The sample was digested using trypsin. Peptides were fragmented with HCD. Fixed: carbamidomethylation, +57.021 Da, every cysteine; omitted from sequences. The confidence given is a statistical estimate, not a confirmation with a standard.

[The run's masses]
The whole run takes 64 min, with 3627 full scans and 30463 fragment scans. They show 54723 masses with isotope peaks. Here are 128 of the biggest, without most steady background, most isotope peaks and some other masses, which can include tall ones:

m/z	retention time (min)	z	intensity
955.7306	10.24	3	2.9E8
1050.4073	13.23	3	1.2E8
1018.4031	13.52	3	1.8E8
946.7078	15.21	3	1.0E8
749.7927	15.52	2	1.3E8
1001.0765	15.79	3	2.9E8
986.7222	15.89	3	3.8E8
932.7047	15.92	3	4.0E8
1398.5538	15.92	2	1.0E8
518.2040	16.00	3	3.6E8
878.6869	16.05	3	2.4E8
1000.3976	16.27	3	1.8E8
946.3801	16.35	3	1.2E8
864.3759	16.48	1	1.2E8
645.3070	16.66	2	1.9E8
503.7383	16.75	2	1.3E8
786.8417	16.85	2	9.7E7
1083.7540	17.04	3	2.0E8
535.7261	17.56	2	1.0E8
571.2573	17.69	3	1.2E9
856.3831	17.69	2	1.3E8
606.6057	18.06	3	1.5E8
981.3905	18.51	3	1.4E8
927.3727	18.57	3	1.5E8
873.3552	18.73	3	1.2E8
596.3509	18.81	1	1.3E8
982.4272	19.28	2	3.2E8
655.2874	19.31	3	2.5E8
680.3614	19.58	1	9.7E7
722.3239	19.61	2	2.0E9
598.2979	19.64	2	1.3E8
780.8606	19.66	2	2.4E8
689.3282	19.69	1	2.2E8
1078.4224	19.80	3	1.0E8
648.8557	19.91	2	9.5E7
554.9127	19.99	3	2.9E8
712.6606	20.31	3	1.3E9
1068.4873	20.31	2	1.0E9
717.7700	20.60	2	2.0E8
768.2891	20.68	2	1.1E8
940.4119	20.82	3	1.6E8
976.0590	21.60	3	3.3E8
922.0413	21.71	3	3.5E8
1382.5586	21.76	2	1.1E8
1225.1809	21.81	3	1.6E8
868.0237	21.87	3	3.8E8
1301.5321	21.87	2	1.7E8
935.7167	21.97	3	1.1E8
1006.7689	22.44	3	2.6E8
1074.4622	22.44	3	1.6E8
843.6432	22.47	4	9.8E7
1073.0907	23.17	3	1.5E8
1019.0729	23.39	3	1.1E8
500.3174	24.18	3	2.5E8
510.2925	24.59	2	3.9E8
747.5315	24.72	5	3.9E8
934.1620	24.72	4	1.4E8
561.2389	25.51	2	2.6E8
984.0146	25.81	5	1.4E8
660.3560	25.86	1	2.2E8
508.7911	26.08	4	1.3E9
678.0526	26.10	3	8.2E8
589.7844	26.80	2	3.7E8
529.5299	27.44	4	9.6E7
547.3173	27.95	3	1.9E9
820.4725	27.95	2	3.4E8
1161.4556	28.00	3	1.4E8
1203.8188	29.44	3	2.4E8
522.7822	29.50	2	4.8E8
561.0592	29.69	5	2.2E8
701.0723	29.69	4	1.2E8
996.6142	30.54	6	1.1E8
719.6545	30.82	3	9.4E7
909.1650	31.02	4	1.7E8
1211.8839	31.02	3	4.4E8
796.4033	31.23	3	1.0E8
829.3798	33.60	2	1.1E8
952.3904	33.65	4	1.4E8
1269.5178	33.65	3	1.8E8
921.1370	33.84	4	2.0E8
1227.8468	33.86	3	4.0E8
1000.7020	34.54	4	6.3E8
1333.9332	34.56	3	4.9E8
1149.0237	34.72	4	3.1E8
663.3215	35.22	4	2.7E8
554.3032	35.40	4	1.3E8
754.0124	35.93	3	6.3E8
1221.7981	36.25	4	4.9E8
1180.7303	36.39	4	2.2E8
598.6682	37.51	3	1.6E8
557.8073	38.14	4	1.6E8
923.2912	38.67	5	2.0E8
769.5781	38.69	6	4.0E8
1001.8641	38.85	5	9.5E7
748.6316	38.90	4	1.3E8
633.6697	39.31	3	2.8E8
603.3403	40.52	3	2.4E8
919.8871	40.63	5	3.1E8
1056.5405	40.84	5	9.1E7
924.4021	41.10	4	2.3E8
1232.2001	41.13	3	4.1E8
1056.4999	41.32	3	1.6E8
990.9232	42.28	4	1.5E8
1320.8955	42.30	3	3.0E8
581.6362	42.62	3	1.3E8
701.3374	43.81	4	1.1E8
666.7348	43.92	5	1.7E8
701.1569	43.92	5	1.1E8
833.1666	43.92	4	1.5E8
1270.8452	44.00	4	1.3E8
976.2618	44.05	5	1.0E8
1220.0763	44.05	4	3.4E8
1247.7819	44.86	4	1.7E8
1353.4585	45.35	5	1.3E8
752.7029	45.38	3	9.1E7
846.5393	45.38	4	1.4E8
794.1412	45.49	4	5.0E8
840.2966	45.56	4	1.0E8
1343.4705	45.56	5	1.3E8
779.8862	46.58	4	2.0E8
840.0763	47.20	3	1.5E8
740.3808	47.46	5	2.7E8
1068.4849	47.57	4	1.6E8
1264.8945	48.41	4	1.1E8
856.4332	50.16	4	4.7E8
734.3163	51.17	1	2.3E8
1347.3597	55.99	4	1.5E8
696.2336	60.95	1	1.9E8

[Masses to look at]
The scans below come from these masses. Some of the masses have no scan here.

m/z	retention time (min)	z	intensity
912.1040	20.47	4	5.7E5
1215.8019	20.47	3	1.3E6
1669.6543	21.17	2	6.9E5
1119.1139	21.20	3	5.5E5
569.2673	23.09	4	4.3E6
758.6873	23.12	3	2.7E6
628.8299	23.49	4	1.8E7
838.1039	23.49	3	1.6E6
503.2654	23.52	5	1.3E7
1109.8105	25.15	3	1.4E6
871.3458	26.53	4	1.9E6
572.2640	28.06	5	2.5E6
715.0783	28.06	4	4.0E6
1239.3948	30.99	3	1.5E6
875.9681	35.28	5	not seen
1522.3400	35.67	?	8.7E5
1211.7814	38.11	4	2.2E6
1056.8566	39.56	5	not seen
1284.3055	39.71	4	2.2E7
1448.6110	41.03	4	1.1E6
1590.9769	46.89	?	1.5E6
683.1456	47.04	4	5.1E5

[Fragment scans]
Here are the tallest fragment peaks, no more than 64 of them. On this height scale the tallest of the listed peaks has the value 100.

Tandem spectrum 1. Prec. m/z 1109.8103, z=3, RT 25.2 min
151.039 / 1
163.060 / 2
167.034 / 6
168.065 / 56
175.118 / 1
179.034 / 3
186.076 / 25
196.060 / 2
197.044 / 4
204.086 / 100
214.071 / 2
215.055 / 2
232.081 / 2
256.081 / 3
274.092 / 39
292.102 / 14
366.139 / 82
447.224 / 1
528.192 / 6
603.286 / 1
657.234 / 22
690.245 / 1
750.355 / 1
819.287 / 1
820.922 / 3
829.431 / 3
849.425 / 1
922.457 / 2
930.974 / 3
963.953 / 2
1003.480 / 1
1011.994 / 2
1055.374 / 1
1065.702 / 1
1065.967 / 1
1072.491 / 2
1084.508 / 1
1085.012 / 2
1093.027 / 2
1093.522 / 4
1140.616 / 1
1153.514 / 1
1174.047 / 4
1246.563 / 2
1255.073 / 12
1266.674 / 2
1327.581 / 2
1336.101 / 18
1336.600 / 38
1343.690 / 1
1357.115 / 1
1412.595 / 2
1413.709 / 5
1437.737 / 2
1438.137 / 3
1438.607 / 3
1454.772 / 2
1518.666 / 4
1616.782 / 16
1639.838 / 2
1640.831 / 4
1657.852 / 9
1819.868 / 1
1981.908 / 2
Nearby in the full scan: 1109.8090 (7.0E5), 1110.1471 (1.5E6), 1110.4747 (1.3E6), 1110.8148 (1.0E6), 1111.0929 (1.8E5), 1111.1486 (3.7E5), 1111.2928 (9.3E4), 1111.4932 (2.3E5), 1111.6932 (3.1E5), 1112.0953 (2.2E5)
Interpreted peaks: none made
Possible identities: no reliable match

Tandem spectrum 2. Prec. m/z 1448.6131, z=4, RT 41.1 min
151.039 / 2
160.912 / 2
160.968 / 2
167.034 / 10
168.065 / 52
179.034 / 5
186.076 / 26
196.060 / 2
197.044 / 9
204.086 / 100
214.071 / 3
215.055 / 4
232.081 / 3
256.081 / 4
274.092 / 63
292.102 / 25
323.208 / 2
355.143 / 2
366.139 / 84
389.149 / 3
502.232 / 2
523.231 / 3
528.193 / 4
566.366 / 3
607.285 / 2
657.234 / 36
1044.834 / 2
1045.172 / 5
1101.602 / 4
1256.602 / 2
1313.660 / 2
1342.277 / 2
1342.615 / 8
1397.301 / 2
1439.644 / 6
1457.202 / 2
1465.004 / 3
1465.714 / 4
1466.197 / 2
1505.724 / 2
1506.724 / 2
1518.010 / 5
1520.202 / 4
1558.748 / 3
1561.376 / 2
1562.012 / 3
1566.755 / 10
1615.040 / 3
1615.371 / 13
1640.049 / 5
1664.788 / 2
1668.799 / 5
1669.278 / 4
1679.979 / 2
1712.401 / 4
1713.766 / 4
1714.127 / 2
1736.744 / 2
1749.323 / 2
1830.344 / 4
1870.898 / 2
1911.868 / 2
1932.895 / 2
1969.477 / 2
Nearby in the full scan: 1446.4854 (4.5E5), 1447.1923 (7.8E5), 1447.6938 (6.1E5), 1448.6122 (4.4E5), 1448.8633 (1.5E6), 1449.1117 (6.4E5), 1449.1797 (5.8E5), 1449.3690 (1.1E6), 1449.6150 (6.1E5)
Interpreted peaks: 204.086 HexNAc | 366.139 HexHexNAc | 274.092 NeuAc-H2O | 168.065 HexNAc-2H2O | 657.234 HexHexNAcNeuAc | 186.076 HexNAc-H2O | 292.102 NeuAc | 1566.755 Y1^2+ | 1045.172 Y1^3+ 13C | 528.193 Hex2HexNAc | 1830.344 Y4^2+ | 389.149 b3 | 1749.323 Y3^2+ | 1044.834 Y1^3+ | 1506.724 b13 13C | 502.232 b4 | 1870.898 b16 | 1505.724 b13 | 607.285 y5
Possible identities:
1. ICDLLVANNHFAHFFAPQN(HexNAc5Hex6NeuAc3)LTNMNK isolated at M+1: 90%

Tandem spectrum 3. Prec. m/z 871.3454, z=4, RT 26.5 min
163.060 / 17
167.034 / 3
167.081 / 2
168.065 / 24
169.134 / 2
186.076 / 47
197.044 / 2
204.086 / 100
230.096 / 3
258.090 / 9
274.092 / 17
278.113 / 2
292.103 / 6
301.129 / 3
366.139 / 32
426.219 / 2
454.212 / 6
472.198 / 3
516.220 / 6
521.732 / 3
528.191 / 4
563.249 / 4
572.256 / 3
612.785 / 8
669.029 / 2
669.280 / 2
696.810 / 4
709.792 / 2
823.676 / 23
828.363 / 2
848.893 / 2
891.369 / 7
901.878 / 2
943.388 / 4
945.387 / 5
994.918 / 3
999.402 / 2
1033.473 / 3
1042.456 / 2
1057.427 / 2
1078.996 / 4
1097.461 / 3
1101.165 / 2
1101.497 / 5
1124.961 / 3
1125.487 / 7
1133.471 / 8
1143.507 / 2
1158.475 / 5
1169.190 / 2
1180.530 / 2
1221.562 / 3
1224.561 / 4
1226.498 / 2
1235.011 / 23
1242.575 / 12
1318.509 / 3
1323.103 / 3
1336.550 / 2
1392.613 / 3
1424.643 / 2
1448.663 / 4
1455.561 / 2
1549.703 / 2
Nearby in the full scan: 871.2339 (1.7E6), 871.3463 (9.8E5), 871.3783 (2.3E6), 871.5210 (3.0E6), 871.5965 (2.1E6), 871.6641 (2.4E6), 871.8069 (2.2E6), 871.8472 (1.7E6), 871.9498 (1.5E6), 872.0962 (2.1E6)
Interpreted peaks: 204.086 HexNAc | 186.076 HexNAc-H2O | 366.139 HexHexNAc | 168.065 HexNAc-2H2O | 1235.011 Y1^2+ | 823.676 Y1^3+ | 258.090 internal CP | 1133.471 Y0^2+ | 891.369 Y2^3+ | 945.387 Y3^3+ | 1158.475 y10 | 528.191 Hex2HexNAc | 301.129 internal NW | 230.096 internal CP-CO | 994.918 y16^2+ | 1318.509 y11 | 999.402 Y4^3+ | 278.113 b2 | 1455.561 y12 | 1336.550 Y2^2+ | 901.878 y15^2+ | 709.792 b11-H2O^2+
Possible identities:
1. YNWSFIHCPACQCNGHSK carrying about 1216 Da of N-glycan of unsettled composition: 90%

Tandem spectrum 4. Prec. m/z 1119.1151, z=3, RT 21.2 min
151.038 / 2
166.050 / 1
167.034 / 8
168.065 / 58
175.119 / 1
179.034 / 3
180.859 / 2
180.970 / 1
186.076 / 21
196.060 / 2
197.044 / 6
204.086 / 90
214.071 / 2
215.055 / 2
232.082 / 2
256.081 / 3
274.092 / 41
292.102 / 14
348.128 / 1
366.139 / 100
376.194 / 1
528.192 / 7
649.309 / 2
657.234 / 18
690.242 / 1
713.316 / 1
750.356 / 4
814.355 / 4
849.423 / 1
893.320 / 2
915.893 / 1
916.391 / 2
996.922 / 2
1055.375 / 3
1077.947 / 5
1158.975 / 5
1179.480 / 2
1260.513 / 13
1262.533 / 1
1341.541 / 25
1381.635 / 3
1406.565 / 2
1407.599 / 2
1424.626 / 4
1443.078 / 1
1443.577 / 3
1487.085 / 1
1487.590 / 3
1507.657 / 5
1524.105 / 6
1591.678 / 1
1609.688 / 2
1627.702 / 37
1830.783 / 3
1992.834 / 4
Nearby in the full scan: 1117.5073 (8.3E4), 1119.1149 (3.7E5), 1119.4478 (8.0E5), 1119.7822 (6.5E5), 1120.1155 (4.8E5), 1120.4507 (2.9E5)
Interpreted peaks: 366.139 HexHexNAc | 204.086 HexNAc | 168.065 HexNAc-2H2O | 1627.702 Y1 | 186.076 HexNAc-H2O | 528.192 Hex2HexNAc | 1158.975 Y5^2+ | 1077.947 Y4^2+ | 1992.834 Y3 | 814.355 Y1^2+ | 1424.626 Y0 | 750.356 y6 | 1830.783 Y2 | 996.922 Y3^2+ | 916.391 Y2^2+ 13C | 649.309 y5 | 376.194 y3 | 849.423 y7 | 915.893 Y2^2+ | 175.119 y1
Possible identities:
1. MDGASNVTCINSR with an N-glycan of about 1931 Da, composition not settled: 90%

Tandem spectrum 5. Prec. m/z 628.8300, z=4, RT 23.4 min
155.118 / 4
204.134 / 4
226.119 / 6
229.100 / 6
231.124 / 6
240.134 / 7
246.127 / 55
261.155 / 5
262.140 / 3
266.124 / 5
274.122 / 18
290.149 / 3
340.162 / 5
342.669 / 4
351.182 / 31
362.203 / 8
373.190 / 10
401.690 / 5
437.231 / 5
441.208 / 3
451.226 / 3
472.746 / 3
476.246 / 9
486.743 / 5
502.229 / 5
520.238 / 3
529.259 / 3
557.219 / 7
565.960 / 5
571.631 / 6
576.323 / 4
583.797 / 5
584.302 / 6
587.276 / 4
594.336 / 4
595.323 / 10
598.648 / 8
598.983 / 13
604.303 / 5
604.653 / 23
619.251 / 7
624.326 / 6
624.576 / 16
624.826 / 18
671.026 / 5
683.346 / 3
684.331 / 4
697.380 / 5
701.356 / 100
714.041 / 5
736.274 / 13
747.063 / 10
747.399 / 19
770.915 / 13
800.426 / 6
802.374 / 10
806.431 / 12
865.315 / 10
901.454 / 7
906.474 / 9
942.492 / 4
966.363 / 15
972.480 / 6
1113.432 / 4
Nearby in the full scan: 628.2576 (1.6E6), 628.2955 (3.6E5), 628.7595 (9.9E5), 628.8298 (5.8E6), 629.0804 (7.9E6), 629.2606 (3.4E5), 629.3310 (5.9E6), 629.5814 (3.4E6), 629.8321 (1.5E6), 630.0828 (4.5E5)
Interpreted peaks: 701.356 y7 | 246.127 a2 | 351.182 y7^2+ | 604.653 b16^3+ | 747.399 y21^3+ 13C | 274.122 b2 | 624.826 precursor-NH3^4+ 13C | 624.576 precursor-NH3^4+ | 770.915 y14^2+ | 802.374 b7 | 373.190 b3 | 747.063 y21^3+ | 476.246 y5 | 906.474 b16^2+ | 362.203 y4 | 800.426 y8 | 584.302 y11^2+ 13C | 624.326 precursor-H2O^4+ | 972.480 b9 | 226.119 internal PQ | 571.631 b15^3+ | 261.155 y3 | 671.026 y19^3+ | 604.303 y6 | 502.229 b4 | 266.124 internal HQ | 697.380 y13^2+ | 486.743 b9^2+ | 714.041 y20^3+ | 401.690 b7^2+ | 583.797 y11^2+ | 340.162 internal PQN | 204.134 y2 | 587.276 y6-NH3 | 684.331 y7-NH3 | 342.669 y7-NH3^2+ | 683.346 y7-H2O | 451.226 b8^2+ | 441.208 internal PQNT
Possible identities:
1. CLVEKGDVAFVKHQTVPQNTGGK: 99%

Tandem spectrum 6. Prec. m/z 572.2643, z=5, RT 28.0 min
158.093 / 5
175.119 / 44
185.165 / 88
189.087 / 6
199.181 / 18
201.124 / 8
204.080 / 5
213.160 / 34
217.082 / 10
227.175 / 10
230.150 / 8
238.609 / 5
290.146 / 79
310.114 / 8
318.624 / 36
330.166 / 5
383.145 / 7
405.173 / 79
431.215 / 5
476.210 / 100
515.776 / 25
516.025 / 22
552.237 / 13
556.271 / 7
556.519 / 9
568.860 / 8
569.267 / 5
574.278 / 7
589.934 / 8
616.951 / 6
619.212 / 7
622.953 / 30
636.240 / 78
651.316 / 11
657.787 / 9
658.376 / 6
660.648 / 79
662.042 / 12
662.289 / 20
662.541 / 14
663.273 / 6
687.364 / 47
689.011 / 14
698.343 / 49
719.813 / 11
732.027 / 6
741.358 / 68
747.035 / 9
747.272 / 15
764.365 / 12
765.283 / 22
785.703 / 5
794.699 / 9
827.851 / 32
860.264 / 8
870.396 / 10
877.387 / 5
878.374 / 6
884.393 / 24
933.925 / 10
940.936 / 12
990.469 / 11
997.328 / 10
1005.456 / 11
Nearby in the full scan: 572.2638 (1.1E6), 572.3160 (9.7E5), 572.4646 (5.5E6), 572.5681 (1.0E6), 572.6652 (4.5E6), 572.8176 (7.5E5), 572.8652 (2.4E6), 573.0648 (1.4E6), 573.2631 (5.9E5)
Interpreted peaks: 476.210 y4 | 185.165 a2 | 405.173 y3 | 660.648 b17^3+ | 290.146 y2 | 636.240 y5 | 741.358 b19^3+ | 698.343 b18^3+ | 175.119 y1 | 318.624 y5^2+ | 213.160 b2 | 622.953 b16^3+ | 765.283 y6 | 199.181 internal LL-CO | 747.272 y6-H2O | 990.469 b17^2+ | 217.082 internal TD | 227.175 internal LL | 933.925 b16^2+ | 794.699 b20^3+ | 230.150 internal TK | 310.114 y5-NH3^2+ | 568.860 precursor-NH3^5+ | 201.124 internal VT | 383.145 y6^2+ | 619.212 y5-NH3 | 878.374 y7 | 189.087 internal TD-CO | 330.166 internal TDL | 158.093 y1-NH3 | 431.215 internal TDLT | 238.609 y4^2+
Possible identities:
1. LVTDLTKVHTECCHGDLLECADDR: 90%

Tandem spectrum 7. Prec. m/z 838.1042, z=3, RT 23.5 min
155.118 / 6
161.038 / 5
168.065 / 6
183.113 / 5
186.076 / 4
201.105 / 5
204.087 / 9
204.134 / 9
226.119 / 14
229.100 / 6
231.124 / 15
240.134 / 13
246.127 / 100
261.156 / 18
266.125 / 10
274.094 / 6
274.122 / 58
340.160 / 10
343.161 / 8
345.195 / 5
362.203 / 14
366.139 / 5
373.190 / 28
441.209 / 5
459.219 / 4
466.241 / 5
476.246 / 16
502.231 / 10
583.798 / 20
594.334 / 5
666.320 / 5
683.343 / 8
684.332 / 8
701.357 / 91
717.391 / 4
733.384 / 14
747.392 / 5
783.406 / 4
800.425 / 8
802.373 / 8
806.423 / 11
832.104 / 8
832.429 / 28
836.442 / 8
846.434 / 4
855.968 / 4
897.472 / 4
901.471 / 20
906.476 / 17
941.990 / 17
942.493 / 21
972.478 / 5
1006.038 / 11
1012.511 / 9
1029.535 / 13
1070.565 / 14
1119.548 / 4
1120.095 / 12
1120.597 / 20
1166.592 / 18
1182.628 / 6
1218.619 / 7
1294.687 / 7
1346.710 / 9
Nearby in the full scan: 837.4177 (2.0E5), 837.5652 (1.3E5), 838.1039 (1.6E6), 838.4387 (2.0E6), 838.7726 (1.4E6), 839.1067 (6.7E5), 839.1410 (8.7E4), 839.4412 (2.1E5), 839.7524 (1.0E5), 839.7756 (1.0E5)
The same neutral mass as scan 5, in a different charge state and at about the same time. The peaks in common include that scan's b16^2+, y2, y3, y4, y5, y7, y8 and y11^2+.
Interpreted peaks: 246.127 a2 | 701.357 y7 | 274.122 b2 | 373.190 b3 | 832.429 precursor-NH3^3+ | 942.493 y18^2+ 13C | 1120.597 y21^2+ 13C | 901.471 y9 | 583.798 y11^2+ | 261.156 y3 | 1166.592 y11 | 941.990 y18^2+ | 906.476 b16^2+ | 476.246 y5 | 1070.565 y20^2+ | 226.119 internal PQ | 362.203 y4 | 733.384 b13-H2O^2+ | 1029.535 y10 | 1120.095 y21^2+ | 806.423 b14^2+ | 1006.038 y19^2+ | 266.125 internal HQ | 502.231 b4 | 340.160 internal PQN | 204.134 y2 | 1012.511 y10-NH3 | 1346.710 b12 | 800.425 y8 | 684.332 y7-NH3 | 832.104 precursor-H2O^3+ | 802.373 b7 | 343.161 internal GDVA | 683.343 y7-H2O | 1218.619 b11 | 1294.687 y12 | 345.195 a3 | 972.478 b9 | 466.241 internal HQTV | 441.209 internal PQNT | 1119.548 b10 | 855.968 y16^2+ | 783.406 y8-NH3 | 897.472 b16-H2O^2+ | 459.219 y5-NH3
Possible identities:
1. CLVEKGDVAFVKHQTVPQNTGGK: 99%

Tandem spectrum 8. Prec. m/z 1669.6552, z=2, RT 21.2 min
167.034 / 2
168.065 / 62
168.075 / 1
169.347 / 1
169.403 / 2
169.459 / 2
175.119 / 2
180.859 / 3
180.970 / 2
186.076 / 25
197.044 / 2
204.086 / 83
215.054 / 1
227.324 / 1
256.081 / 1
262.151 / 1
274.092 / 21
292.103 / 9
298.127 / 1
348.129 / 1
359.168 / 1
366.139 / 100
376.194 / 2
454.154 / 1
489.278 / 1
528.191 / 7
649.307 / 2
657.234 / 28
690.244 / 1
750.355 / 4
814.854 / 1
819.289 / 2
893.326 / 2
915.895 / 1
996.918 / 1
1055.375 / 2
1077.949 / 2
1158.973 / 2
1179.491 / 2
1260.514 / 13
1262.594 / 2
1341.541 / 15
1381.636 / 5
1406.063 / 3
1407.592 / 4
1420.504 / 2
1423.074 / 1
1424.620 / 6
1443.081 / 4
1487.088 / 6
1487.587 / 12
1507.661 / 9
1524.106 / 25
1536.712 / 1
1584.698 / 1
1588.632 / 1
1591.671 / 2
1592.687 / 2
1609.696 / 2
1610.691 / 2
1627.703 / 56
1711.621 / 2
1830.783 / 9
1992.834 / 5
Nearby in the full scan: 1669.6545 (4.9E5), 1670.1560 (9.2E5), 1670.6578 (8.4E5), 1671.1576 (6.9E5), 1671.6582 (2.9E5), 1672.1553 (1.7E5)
Interpreted peaks: none made
Possible identities: unknown

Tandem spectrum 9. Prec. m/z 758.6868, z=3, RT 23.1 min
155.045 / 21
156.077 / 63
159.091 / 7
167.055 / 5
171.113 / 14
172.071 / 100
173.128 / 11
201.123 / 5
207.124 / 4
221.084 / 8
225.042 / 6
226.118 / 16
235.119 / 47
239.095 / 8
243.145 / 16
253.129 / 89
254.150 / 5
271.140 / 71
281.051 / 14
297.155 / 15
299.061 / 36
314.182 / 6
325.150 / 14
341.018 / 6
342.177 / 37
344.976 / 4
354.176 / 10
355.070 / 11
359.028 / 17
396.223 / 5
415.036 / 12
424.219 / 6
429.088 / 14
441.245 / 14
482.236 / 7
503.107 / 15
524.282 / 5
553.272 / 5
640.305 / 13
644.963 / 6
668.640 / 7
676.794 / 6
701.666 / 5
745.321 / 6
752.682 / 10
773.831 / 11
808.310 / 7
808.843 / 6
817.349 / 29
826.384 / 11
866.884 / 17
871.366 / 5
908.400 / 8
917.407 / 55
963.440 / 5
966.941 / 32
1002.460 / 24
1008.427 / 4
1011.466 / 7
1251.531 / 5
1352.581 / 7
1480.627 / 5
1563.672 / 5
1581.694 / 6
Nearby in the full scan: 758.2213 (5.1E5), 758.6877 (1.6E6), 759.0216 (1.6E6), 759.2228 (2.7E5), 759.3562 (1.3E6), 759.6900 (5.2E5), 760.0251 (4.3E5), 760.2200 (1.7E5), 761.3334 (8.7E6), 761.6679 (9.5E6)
Interpreted peaks: 172.071 b2 | 253.129 y2 | 271.140 b3 | 156.077 y1 | 917.407 y16^2+ | 235.119 y2-H2O | 342.177 b4 | 966.941 y17^2+ | 817.349 y14^2+ | 1002.460 y18^2+ | 155.045 b2-NH3 | 866.884 y15^2+ | 243.145 a3 | 441.245 b5 | 171.113 internal VA | 325.150 b4-NH3 | 640.305 y6 | 826.384 y7 | 173.128 internal VT-CO | 773.831 y13^2+ | 752.682 precursor-H2O^3+ | 354.176 y3 | 908.400 y16-H2O^2+ | 1352.581 y11 | 668.640 y18^3+ | 159.091 immonium W | 482.236 y4 | 1011.466 b19^2+ | 745.321 y12^2+ | 424.219 b5-NH3 | 808.843 y14-NH3^2+ | 314.182 a4 | 676.794 y11^2+ | 1251.531 y10 | 201.123 internal VT | 524.282 b6-H2O | 553.272 y5 | 701.666 y19^3+ | 963.440 y8
Possible identities:
1. GNVAVTVSGHTCQHWSAQTPH: 99%

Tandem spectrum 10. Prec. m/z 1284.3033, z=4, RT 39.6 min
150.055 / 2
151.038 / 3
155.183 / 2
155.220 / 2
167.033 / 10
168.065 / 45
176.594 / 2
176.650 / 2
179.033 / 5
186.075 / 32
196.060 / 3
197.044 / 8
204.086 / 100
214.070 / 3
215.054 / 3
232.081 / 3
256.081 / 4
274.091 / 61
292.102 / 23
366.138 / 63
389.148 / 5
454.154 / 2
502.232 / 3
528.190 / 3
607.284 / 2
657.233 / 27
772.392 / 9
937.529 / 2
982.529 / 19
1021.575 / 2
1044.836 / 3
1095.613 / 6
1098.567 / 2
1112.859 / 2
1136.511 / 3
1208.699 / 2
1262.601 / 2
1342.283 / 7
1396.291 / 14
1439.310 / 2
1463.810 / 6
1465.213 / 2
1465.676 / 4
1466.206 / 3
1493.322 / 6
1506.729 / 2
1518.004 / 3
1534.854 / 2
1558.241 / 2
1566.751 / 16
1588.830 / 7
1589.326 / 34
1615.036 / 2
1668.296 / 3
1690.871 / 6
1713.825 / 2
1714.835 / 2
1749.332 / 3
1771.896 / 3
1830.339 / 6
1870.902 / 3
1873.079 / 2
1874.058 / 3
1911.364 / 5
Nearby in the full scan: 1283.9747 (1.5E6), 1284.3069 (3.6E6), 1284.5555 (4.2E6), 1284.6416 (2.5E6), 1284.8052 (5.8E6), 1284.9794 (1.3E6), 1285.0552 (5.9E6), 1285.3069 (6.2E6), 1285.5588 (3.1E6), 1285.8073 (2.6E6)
Interpreted peaks: none made
Possible identities: unidentified

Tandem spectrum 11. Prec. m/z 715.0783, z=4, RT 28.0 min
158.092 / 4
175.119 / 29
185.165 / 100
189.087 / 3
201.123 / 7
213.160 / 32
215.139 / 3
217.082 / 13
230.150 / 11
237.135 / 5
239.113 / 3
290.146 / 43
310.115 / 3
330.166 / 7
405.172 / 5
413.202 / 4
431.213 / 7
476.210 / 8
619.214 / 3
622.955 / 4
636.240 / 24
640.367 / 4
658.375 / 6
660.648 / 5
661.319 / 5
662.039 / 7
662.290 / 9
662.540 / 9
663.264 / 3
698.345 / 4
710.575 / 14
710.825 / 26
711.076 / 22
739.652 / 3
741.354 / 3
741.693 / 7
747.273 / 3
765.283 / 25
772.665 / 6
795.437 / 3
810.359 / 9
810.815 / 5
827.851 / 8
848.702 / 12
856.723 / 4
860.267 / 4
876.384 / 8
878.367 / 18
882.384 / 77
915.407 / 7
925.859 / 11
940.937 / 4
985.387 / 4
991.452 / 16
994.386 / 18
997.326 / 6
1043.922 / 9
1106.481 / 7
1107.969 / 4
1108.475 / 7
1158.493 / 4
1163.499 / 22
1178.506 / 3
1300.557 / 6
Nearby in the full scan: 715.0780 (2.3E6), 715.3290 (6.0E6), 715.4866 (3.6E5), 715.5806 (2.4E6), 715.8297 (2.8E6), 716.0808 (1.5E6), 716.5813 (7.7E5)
Same neutral mass as scan 6, at another charge and at about the same time. The peaks in common include that scan's b19^3+, y1, y2, y3, y4, y5, y6 and y7.
Interpreted peaks: 185.165 a2 | 882.384 y22^3+ | 290.146 y2 | 213.160 b2 | 175.119 y1 | 710.825 precursor-NH3^4+ | 765.283 y6 | 636.240 y5 | 1163.499 y10 | 711.076 precursor-NH3^4+ 13C | 878.367 y7 | 994.386 y16^2+ | 991.452 y8 | 710.575 precursor-H2O^4+ | 217.082 internal TD | 848.702 y21^3+ | 925.859 y15^2+ | 230.150 internal TK | 662.290 y22^4+ 13C | 662.540 y22^4+ 13C2 | 810.359 y20^3+ | 1043.922 y17^2+ | 476.210 y4 | 431.213 internal TDLT | 741.693 b19^3+ 13C | 1106.481 y9 | 330.166 internal TDL | 915.407 y23^3+ | 1108.475 y18^2+ 13C | 201.123 internal VT | 662.039 y22^4+ | 772.665 y19^3+ | 1300.557 y11 | 237.135 internal VH | 660.648 b17^3+ | 810.815 y13^2+ | 405.172 y3 | 1107.969 y18^2+ | 856.723 b22^3+ | 622.955 b16^3+ | 698.345 b18^3+ | 985.387 y16-H2O^2+ | 1158.493 y19^2+ | 158.092 y1-NH3 | 741.354 b19^3+ | 189.087 internal TD-CO | 239.113 internal HT | 215.139 internal LT | 747.273 y6-H2O | 619.214 y5-NH3 | 663.264 y16^3+ | 310.115 internal HGD
Possible identities:
1. LVTDLTKVHTECCHGDLLECADDR: 99%

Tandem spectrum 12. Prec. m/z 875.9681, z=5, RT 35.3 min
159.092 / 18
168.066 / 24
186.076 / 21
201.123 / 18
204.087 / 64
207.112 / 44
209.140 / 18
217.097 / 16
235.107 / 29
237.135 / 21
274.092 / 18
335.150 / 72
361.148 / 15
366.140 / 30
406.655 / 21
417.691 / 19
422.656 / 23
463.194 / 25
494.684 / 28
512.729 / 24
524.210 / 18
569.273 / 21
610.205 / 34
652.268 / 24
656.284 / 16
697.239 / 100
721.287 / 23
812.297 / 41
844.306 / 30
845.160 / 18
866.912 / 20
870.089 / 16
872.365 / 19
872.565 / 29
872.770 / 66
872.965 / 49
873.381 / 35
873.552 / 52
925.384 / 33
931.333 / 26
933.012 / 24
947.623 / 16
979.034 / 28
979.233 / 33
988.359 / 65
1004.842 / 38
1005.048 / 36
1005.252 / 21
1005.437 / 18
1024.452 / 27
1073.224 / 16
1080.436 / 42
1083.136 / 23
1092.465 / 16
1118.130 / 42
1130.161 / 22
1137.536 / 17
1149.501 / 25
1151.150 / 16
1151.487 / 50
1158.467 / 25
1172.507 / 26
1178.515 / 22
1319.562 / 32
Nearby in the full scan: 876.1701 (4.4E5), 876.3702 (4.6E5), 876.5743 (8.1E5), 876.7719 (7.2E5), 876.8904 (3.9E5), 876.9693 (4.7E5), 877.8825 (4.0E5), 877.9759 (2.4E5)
Interpreted peaks: 697.239 y5 | 335.150 y2 | 872.770 precursor-NH3^5+ 13C | 988.359 y8 | 1151.487 y30^3+ 13C | 872.965 precursor-NH3^5+ 13C2 | 207.112 internal SF-CO | 1080.436 y28^3+ | 1118.130 y29^3+ | 812.297 b7 | 1005.048 y26^3+ | 610.205 y4 | 925.384 b8 | 844.306 y6 | 235.107 internal SF | 872.565 precursor-NH3^5+ | 494.684 y8^2+ | 1024.452 b9 | 931.333 y7 | 463.194 b8^2+ | 1158.467 y10 | 512.729 b9^2+ | 652.268 b6 | 422.656 y6^2+ | 1130.161 b30^3+ | 569.273 b10^2+ | 406.655 b7^2+ | 237.135 b2 | 872.365 precursor-H2O^5+ | 201.123 internal SL | 524.210 b5 | 209.140 a2 | 1137.536 b10 | 1151.150 y30^3+ | 1092.465 b29^3+ | 217.097 internal SF-H2O
Possible identities:
1. HVDGDQCLVLP(ox)LEHPCASLCCGHGTCIDGIGSFSCDCR: 15%
2. HVDGDQCLVLPLEHP(ox)CASLCCGHGTCIDGIGSFSCDCR: 15%

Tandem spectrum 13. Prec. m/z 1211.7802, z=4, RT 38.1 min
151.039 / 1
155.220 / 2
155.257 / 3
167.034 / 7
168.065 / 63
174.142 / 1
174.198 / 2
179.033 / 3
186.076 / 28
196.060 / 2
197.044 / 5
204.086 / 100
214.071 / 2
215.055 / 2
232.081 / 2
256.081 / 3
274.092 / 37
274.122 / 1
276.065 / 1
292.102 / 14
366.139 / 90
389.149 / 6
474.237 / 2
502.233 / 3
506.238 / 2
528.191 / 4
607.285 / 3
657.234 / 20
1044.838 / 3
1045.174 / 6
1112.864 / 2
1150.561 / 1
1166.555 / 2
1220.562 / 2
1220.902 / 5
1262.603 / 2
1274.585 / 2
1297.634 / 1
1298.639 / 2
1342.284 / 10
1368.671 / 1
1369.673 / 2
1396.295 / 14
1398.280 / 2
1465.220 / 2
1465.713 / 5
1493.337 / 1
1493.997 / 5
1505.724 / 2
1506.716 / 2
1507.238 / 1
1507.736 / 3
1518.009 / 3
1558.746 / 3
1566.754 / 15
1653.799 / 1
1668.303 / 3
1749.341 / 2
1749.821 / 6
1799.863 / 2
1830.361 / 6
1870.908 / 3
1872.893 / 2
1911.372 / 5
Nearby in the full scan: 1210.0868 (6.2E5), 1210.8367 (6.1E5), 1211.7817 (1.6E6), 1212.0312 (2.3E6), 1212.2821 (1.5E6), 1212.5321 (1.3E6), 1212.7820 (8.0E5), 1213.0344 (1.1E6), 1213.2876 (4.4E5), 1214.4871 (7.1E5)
Interpreted peaks: 204.086 HexNAc | 366.139 HexHexNAc | 168.065 HexNAc-2H2O | 274.092 NeuAc-H2O | 186.076 HexNAc-H2O | 657.234 HexHexNAcNeuAc | 1566.754 Y1^2+ | 292.102 NeuAc | 1045.174 Y1^3+ 13C | 389.149 b3 | 1830.361 Y4^2+ | 1911.372 Y5^2+ | 1465.713 Y0^2+ 13C | 1220.902 Y4^3+ 13C | 528.191 Hex2HexNAc | 502.233 b4 | 1870.908 b16 | 1668.303 Y2^2+ | 607.285 y5 | 1044.838 Y1^3+ | 1506.716 b13 13C | 1274.585 Y5^3+ | 1799.863 b15 | 506.238 y4 | 1465.220 Y0^2+ | 1505.724 b13 | 1369.673 b12 13C | 474.237 a4 | 1166.555 Y3^3+ | 1220.562 Y4^3+ | 1298.639 b11 13C | 274.122 b2 | 276.065 internal CD | 1368.671 b12 | 1150.561 b10 | 1297.634 b11
Possible identities:
1. ICDLLVANNHFAHFFAPQN(HexNAc4Hex5NeuAc1)LTNMNK isolated at M+1: 90%

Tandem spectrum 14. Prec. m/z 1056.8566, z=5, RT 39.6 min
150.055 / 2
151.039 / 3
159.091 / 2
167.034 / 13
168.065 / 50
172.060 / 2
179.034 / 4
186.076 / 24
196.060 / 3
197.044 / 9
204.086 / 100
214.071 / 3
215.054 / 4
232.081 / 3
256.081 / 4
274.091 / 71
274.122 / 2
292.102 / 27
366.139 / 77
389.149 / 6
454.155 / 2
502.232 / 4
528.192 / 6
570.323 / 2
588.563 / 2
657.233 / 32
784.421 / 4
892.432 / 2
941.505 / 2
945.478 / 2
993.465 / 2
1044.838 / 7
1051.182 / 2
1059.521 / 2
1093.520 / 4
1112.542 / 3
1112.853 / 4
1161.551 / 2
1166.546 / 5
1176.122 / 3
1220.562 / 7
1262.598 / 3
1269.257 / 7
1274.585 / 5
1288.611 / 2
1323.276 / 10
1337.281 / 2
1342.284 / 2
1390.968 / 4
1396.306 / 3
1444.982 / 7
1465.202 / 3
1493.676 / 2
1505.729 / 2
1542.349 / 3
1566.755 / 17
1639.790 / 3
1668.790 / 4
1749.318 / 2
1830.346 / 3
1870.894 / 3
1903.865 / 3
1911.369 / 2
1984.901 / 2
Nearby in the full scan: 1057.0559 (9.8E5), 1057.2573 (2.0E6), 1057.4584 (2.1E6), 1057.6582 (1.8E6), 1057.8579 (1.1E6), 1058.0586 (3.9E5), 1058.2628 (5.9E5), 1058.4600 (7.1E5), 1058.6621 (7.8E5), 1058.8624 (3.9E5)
Interpreted peaks: 204.086 HexNAc | 366.139 HexHexNAc | 274.091 NeuAc-H2O | 168.065 HexNAc-2H2O | 657.233 HexHexNAcNeuAc | 292.102 NeuAc | 186.076 HexNAc-H2O | 1566.755 Y1^2+ | 1044.838 Y1^3+ | 1220.562 Y4^3+ | 389.149 b3 | 528.192 Hex2HexNAc | 1274.585 Y5^3+ | 1166.546 Y3^3+ | 502.232 b4 | 1093.520 Y1+Fuc^3+ | 1830.346 Y4^2+ | 1870.894 b16 | 1639.790 Y1+Fuc^2+ | 1112.542 y10-H2O | 1465.202 Y0^2+ | 1505.729 b13 | 1911.369 Y5^2+ | 1749.318 Y3^2+ | 1059.521 y9 | 274.122 b2
Possible identities:
1. ICDLLVANNHFAHFFAPQN(HexNAc4Hex5Fuc1NeuAc2)LTNMNK: 90%

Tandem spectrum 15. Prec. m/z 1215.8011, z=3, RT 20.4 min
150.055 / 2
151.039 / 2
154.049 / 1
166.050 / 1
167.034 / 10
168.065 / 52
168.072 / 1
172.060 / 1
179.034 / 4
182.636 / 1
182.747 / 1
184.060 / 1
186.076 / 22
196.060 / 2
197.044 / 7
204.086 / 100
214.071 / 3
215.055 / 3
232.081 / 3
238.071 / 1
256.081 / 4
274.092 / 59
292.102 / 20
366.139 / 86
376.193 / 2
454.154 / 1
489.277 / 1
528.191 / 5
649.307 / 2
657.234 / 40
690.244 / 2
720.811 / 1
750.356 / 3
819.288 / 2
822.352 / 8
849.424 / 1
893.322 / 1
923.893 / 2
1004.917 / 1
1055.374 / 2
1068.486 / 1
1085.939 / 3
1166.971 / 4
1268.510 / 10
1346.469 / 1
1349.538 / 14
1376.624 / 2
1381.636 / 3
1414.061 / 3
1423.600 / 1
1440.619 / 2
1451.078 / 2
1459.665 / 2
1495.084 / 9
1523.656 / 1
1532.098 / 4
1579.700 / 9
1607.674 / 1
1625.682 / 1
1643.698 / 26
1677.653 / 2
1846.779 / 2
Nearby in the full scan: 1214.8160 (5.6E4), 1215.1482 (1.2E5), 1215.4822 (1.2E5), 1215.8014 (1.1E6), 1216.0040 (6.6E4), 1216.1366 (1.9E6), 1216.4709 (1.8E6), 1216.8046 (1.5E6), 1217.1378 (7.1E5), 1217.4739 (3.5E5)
Interpreted peaks: 204.086 HexNAc | 366.139 HexHexNAc | 274.092 NeuAc-H2O | 168.065 HexNAc-2H2O | 657.234 HexHexNAcNeuAc | 1643.698 Y1 | 186.076 HexNAc-H2O | 292.102 NeuAc | 822.352 Y1^2+ | 528.191 Hex2HexNAc | 1166.971 Y5^2+ | 1085.939 Y4^2+ | 750.356 y6 | 1846.779 Y2 | 649.307 y5 | 1440.619 Y0 | 923.893 Y2^2+ | 376.193 y3 | 720.811 Y0^2+ | 1004.917 Y3^2+ | 849.424 y7 | 489.277 y4
Possible identities:
1. M(ox)DGASN(HexNAc4Hex5NeuAc2)VTCINSR: 90%

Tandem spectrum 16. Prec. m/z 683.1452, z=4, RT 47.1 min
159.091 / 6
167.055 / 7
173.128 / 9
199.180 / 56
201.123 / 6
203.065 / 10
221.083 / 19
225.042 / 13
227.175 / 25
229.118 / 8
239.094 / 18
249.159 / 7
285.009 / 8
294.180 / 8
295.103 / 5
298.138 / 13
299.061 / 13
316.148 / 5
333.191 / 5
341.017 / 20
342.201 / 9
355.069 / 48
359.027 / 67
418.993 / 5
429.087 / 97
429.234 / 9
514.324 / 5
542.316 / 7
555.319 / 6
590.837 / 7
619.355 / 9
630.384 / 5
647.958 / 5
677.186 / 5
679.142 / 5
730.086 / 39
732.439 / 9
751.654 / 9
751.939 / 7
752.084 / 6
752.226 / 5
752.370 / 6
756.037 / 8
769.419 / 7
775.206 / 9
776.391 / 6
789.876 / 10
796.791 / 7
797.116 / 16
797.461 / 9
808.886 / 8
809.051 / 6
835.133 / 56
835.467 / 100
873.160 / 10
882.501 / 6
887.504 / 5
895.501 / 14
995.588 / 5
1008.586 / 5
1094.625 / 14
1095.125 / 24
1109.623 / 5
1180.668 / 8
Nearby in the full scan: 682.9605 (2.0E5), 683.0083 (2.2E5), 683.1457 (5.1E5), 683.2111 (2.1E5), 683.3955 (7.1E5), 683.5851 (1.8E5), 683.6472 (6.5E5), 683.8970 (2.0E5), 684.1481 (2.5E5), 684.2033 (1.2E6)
Interpreted peaks: 835.467 y22^3+ 13C | 199.180 a2 | 835.133 y22^3+ | 730.086 y19^3+ | 227.175 b2 | 1095.125 y19^2+ 13C | 1094.625 y19^2+ | 895.501 y7 | 298.138 internal LDS-H2O | 732.439 y6 | 619.355 y5 | 342.201 b3 | 429.234 b4 | 542.316 b5 | 796.791 y21^3+ | 159.091 immonium W | 333.191 y2 | 1008.586 y8 | 316.148 internal LDS | 514.324 a5 | 630.384 y16^3+
Possible identities:
1. LLDSLPSDTRLVLLNAIYLSAKWK: 90%

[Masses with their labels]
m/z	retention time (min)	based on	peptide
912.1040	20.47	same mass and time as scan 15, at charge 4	M(ox)DGASN(HexNAc4Hex5NeuAc2)VTCINSR
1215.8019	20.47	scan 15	M(ox)DGASN(HexNAc4Hex5NeuAc2)VTCINSR
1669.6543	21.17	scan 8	unassigned
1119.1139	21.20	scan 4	MDGASNVTCINSR plus an N-glycan near 1931 Da; its composition is open
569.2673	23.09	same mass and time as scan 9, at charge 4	GNVAVTVSGHTCQHWSAQTPH
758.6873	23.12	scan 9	GNVAVTVSGHTCQHWSAQTPH
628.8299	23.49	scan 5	CLVEKGDVAFVKHQTVPQNTGGK
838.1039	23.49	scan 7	CLVEKGDVAFVKHQTVPQNTGGK
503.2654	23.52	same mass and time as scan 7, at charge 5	CLVEKGDVAFVKHQTVPQNTGGK
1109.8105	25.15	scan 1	unassigned
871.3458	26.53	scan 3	YNWSFIHCPACQCNGHSK with an N-glycan of about 1216 Da, composition not settled
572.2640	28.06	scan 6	LVTDLTKVHTECCHGDLLECADDR
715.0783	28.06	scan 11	LVTDLTKVHTECCHGDLLECADDR
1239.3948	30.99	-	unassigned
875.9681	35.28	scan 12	HVDGDQCLVLP(ox)LEHPCASLCCGHGTCIDGIGSFSCDCR (only a guess)
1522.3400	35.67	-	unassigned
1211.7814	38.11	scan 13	ICDLLVANNHFAHFFAPQN(HexNAc4Hex5NeuAc1)LTNMNK isolated at M+1
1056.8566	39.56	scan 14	ICDLLVANNHFAHFFAPQN(HexNAc4Hex5Fuc1NeuAc2)LTNMNK
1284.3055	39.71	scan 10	unassigned
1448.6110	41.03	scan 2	ICDLLVANNHFAHFFAPQN(HexNAc5Hex6NeuAc3)LTNMNK isolated at M+1
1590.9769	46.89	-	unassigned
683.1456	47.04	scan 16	LLDSLPSDTRLVLLNAIYLSAKWK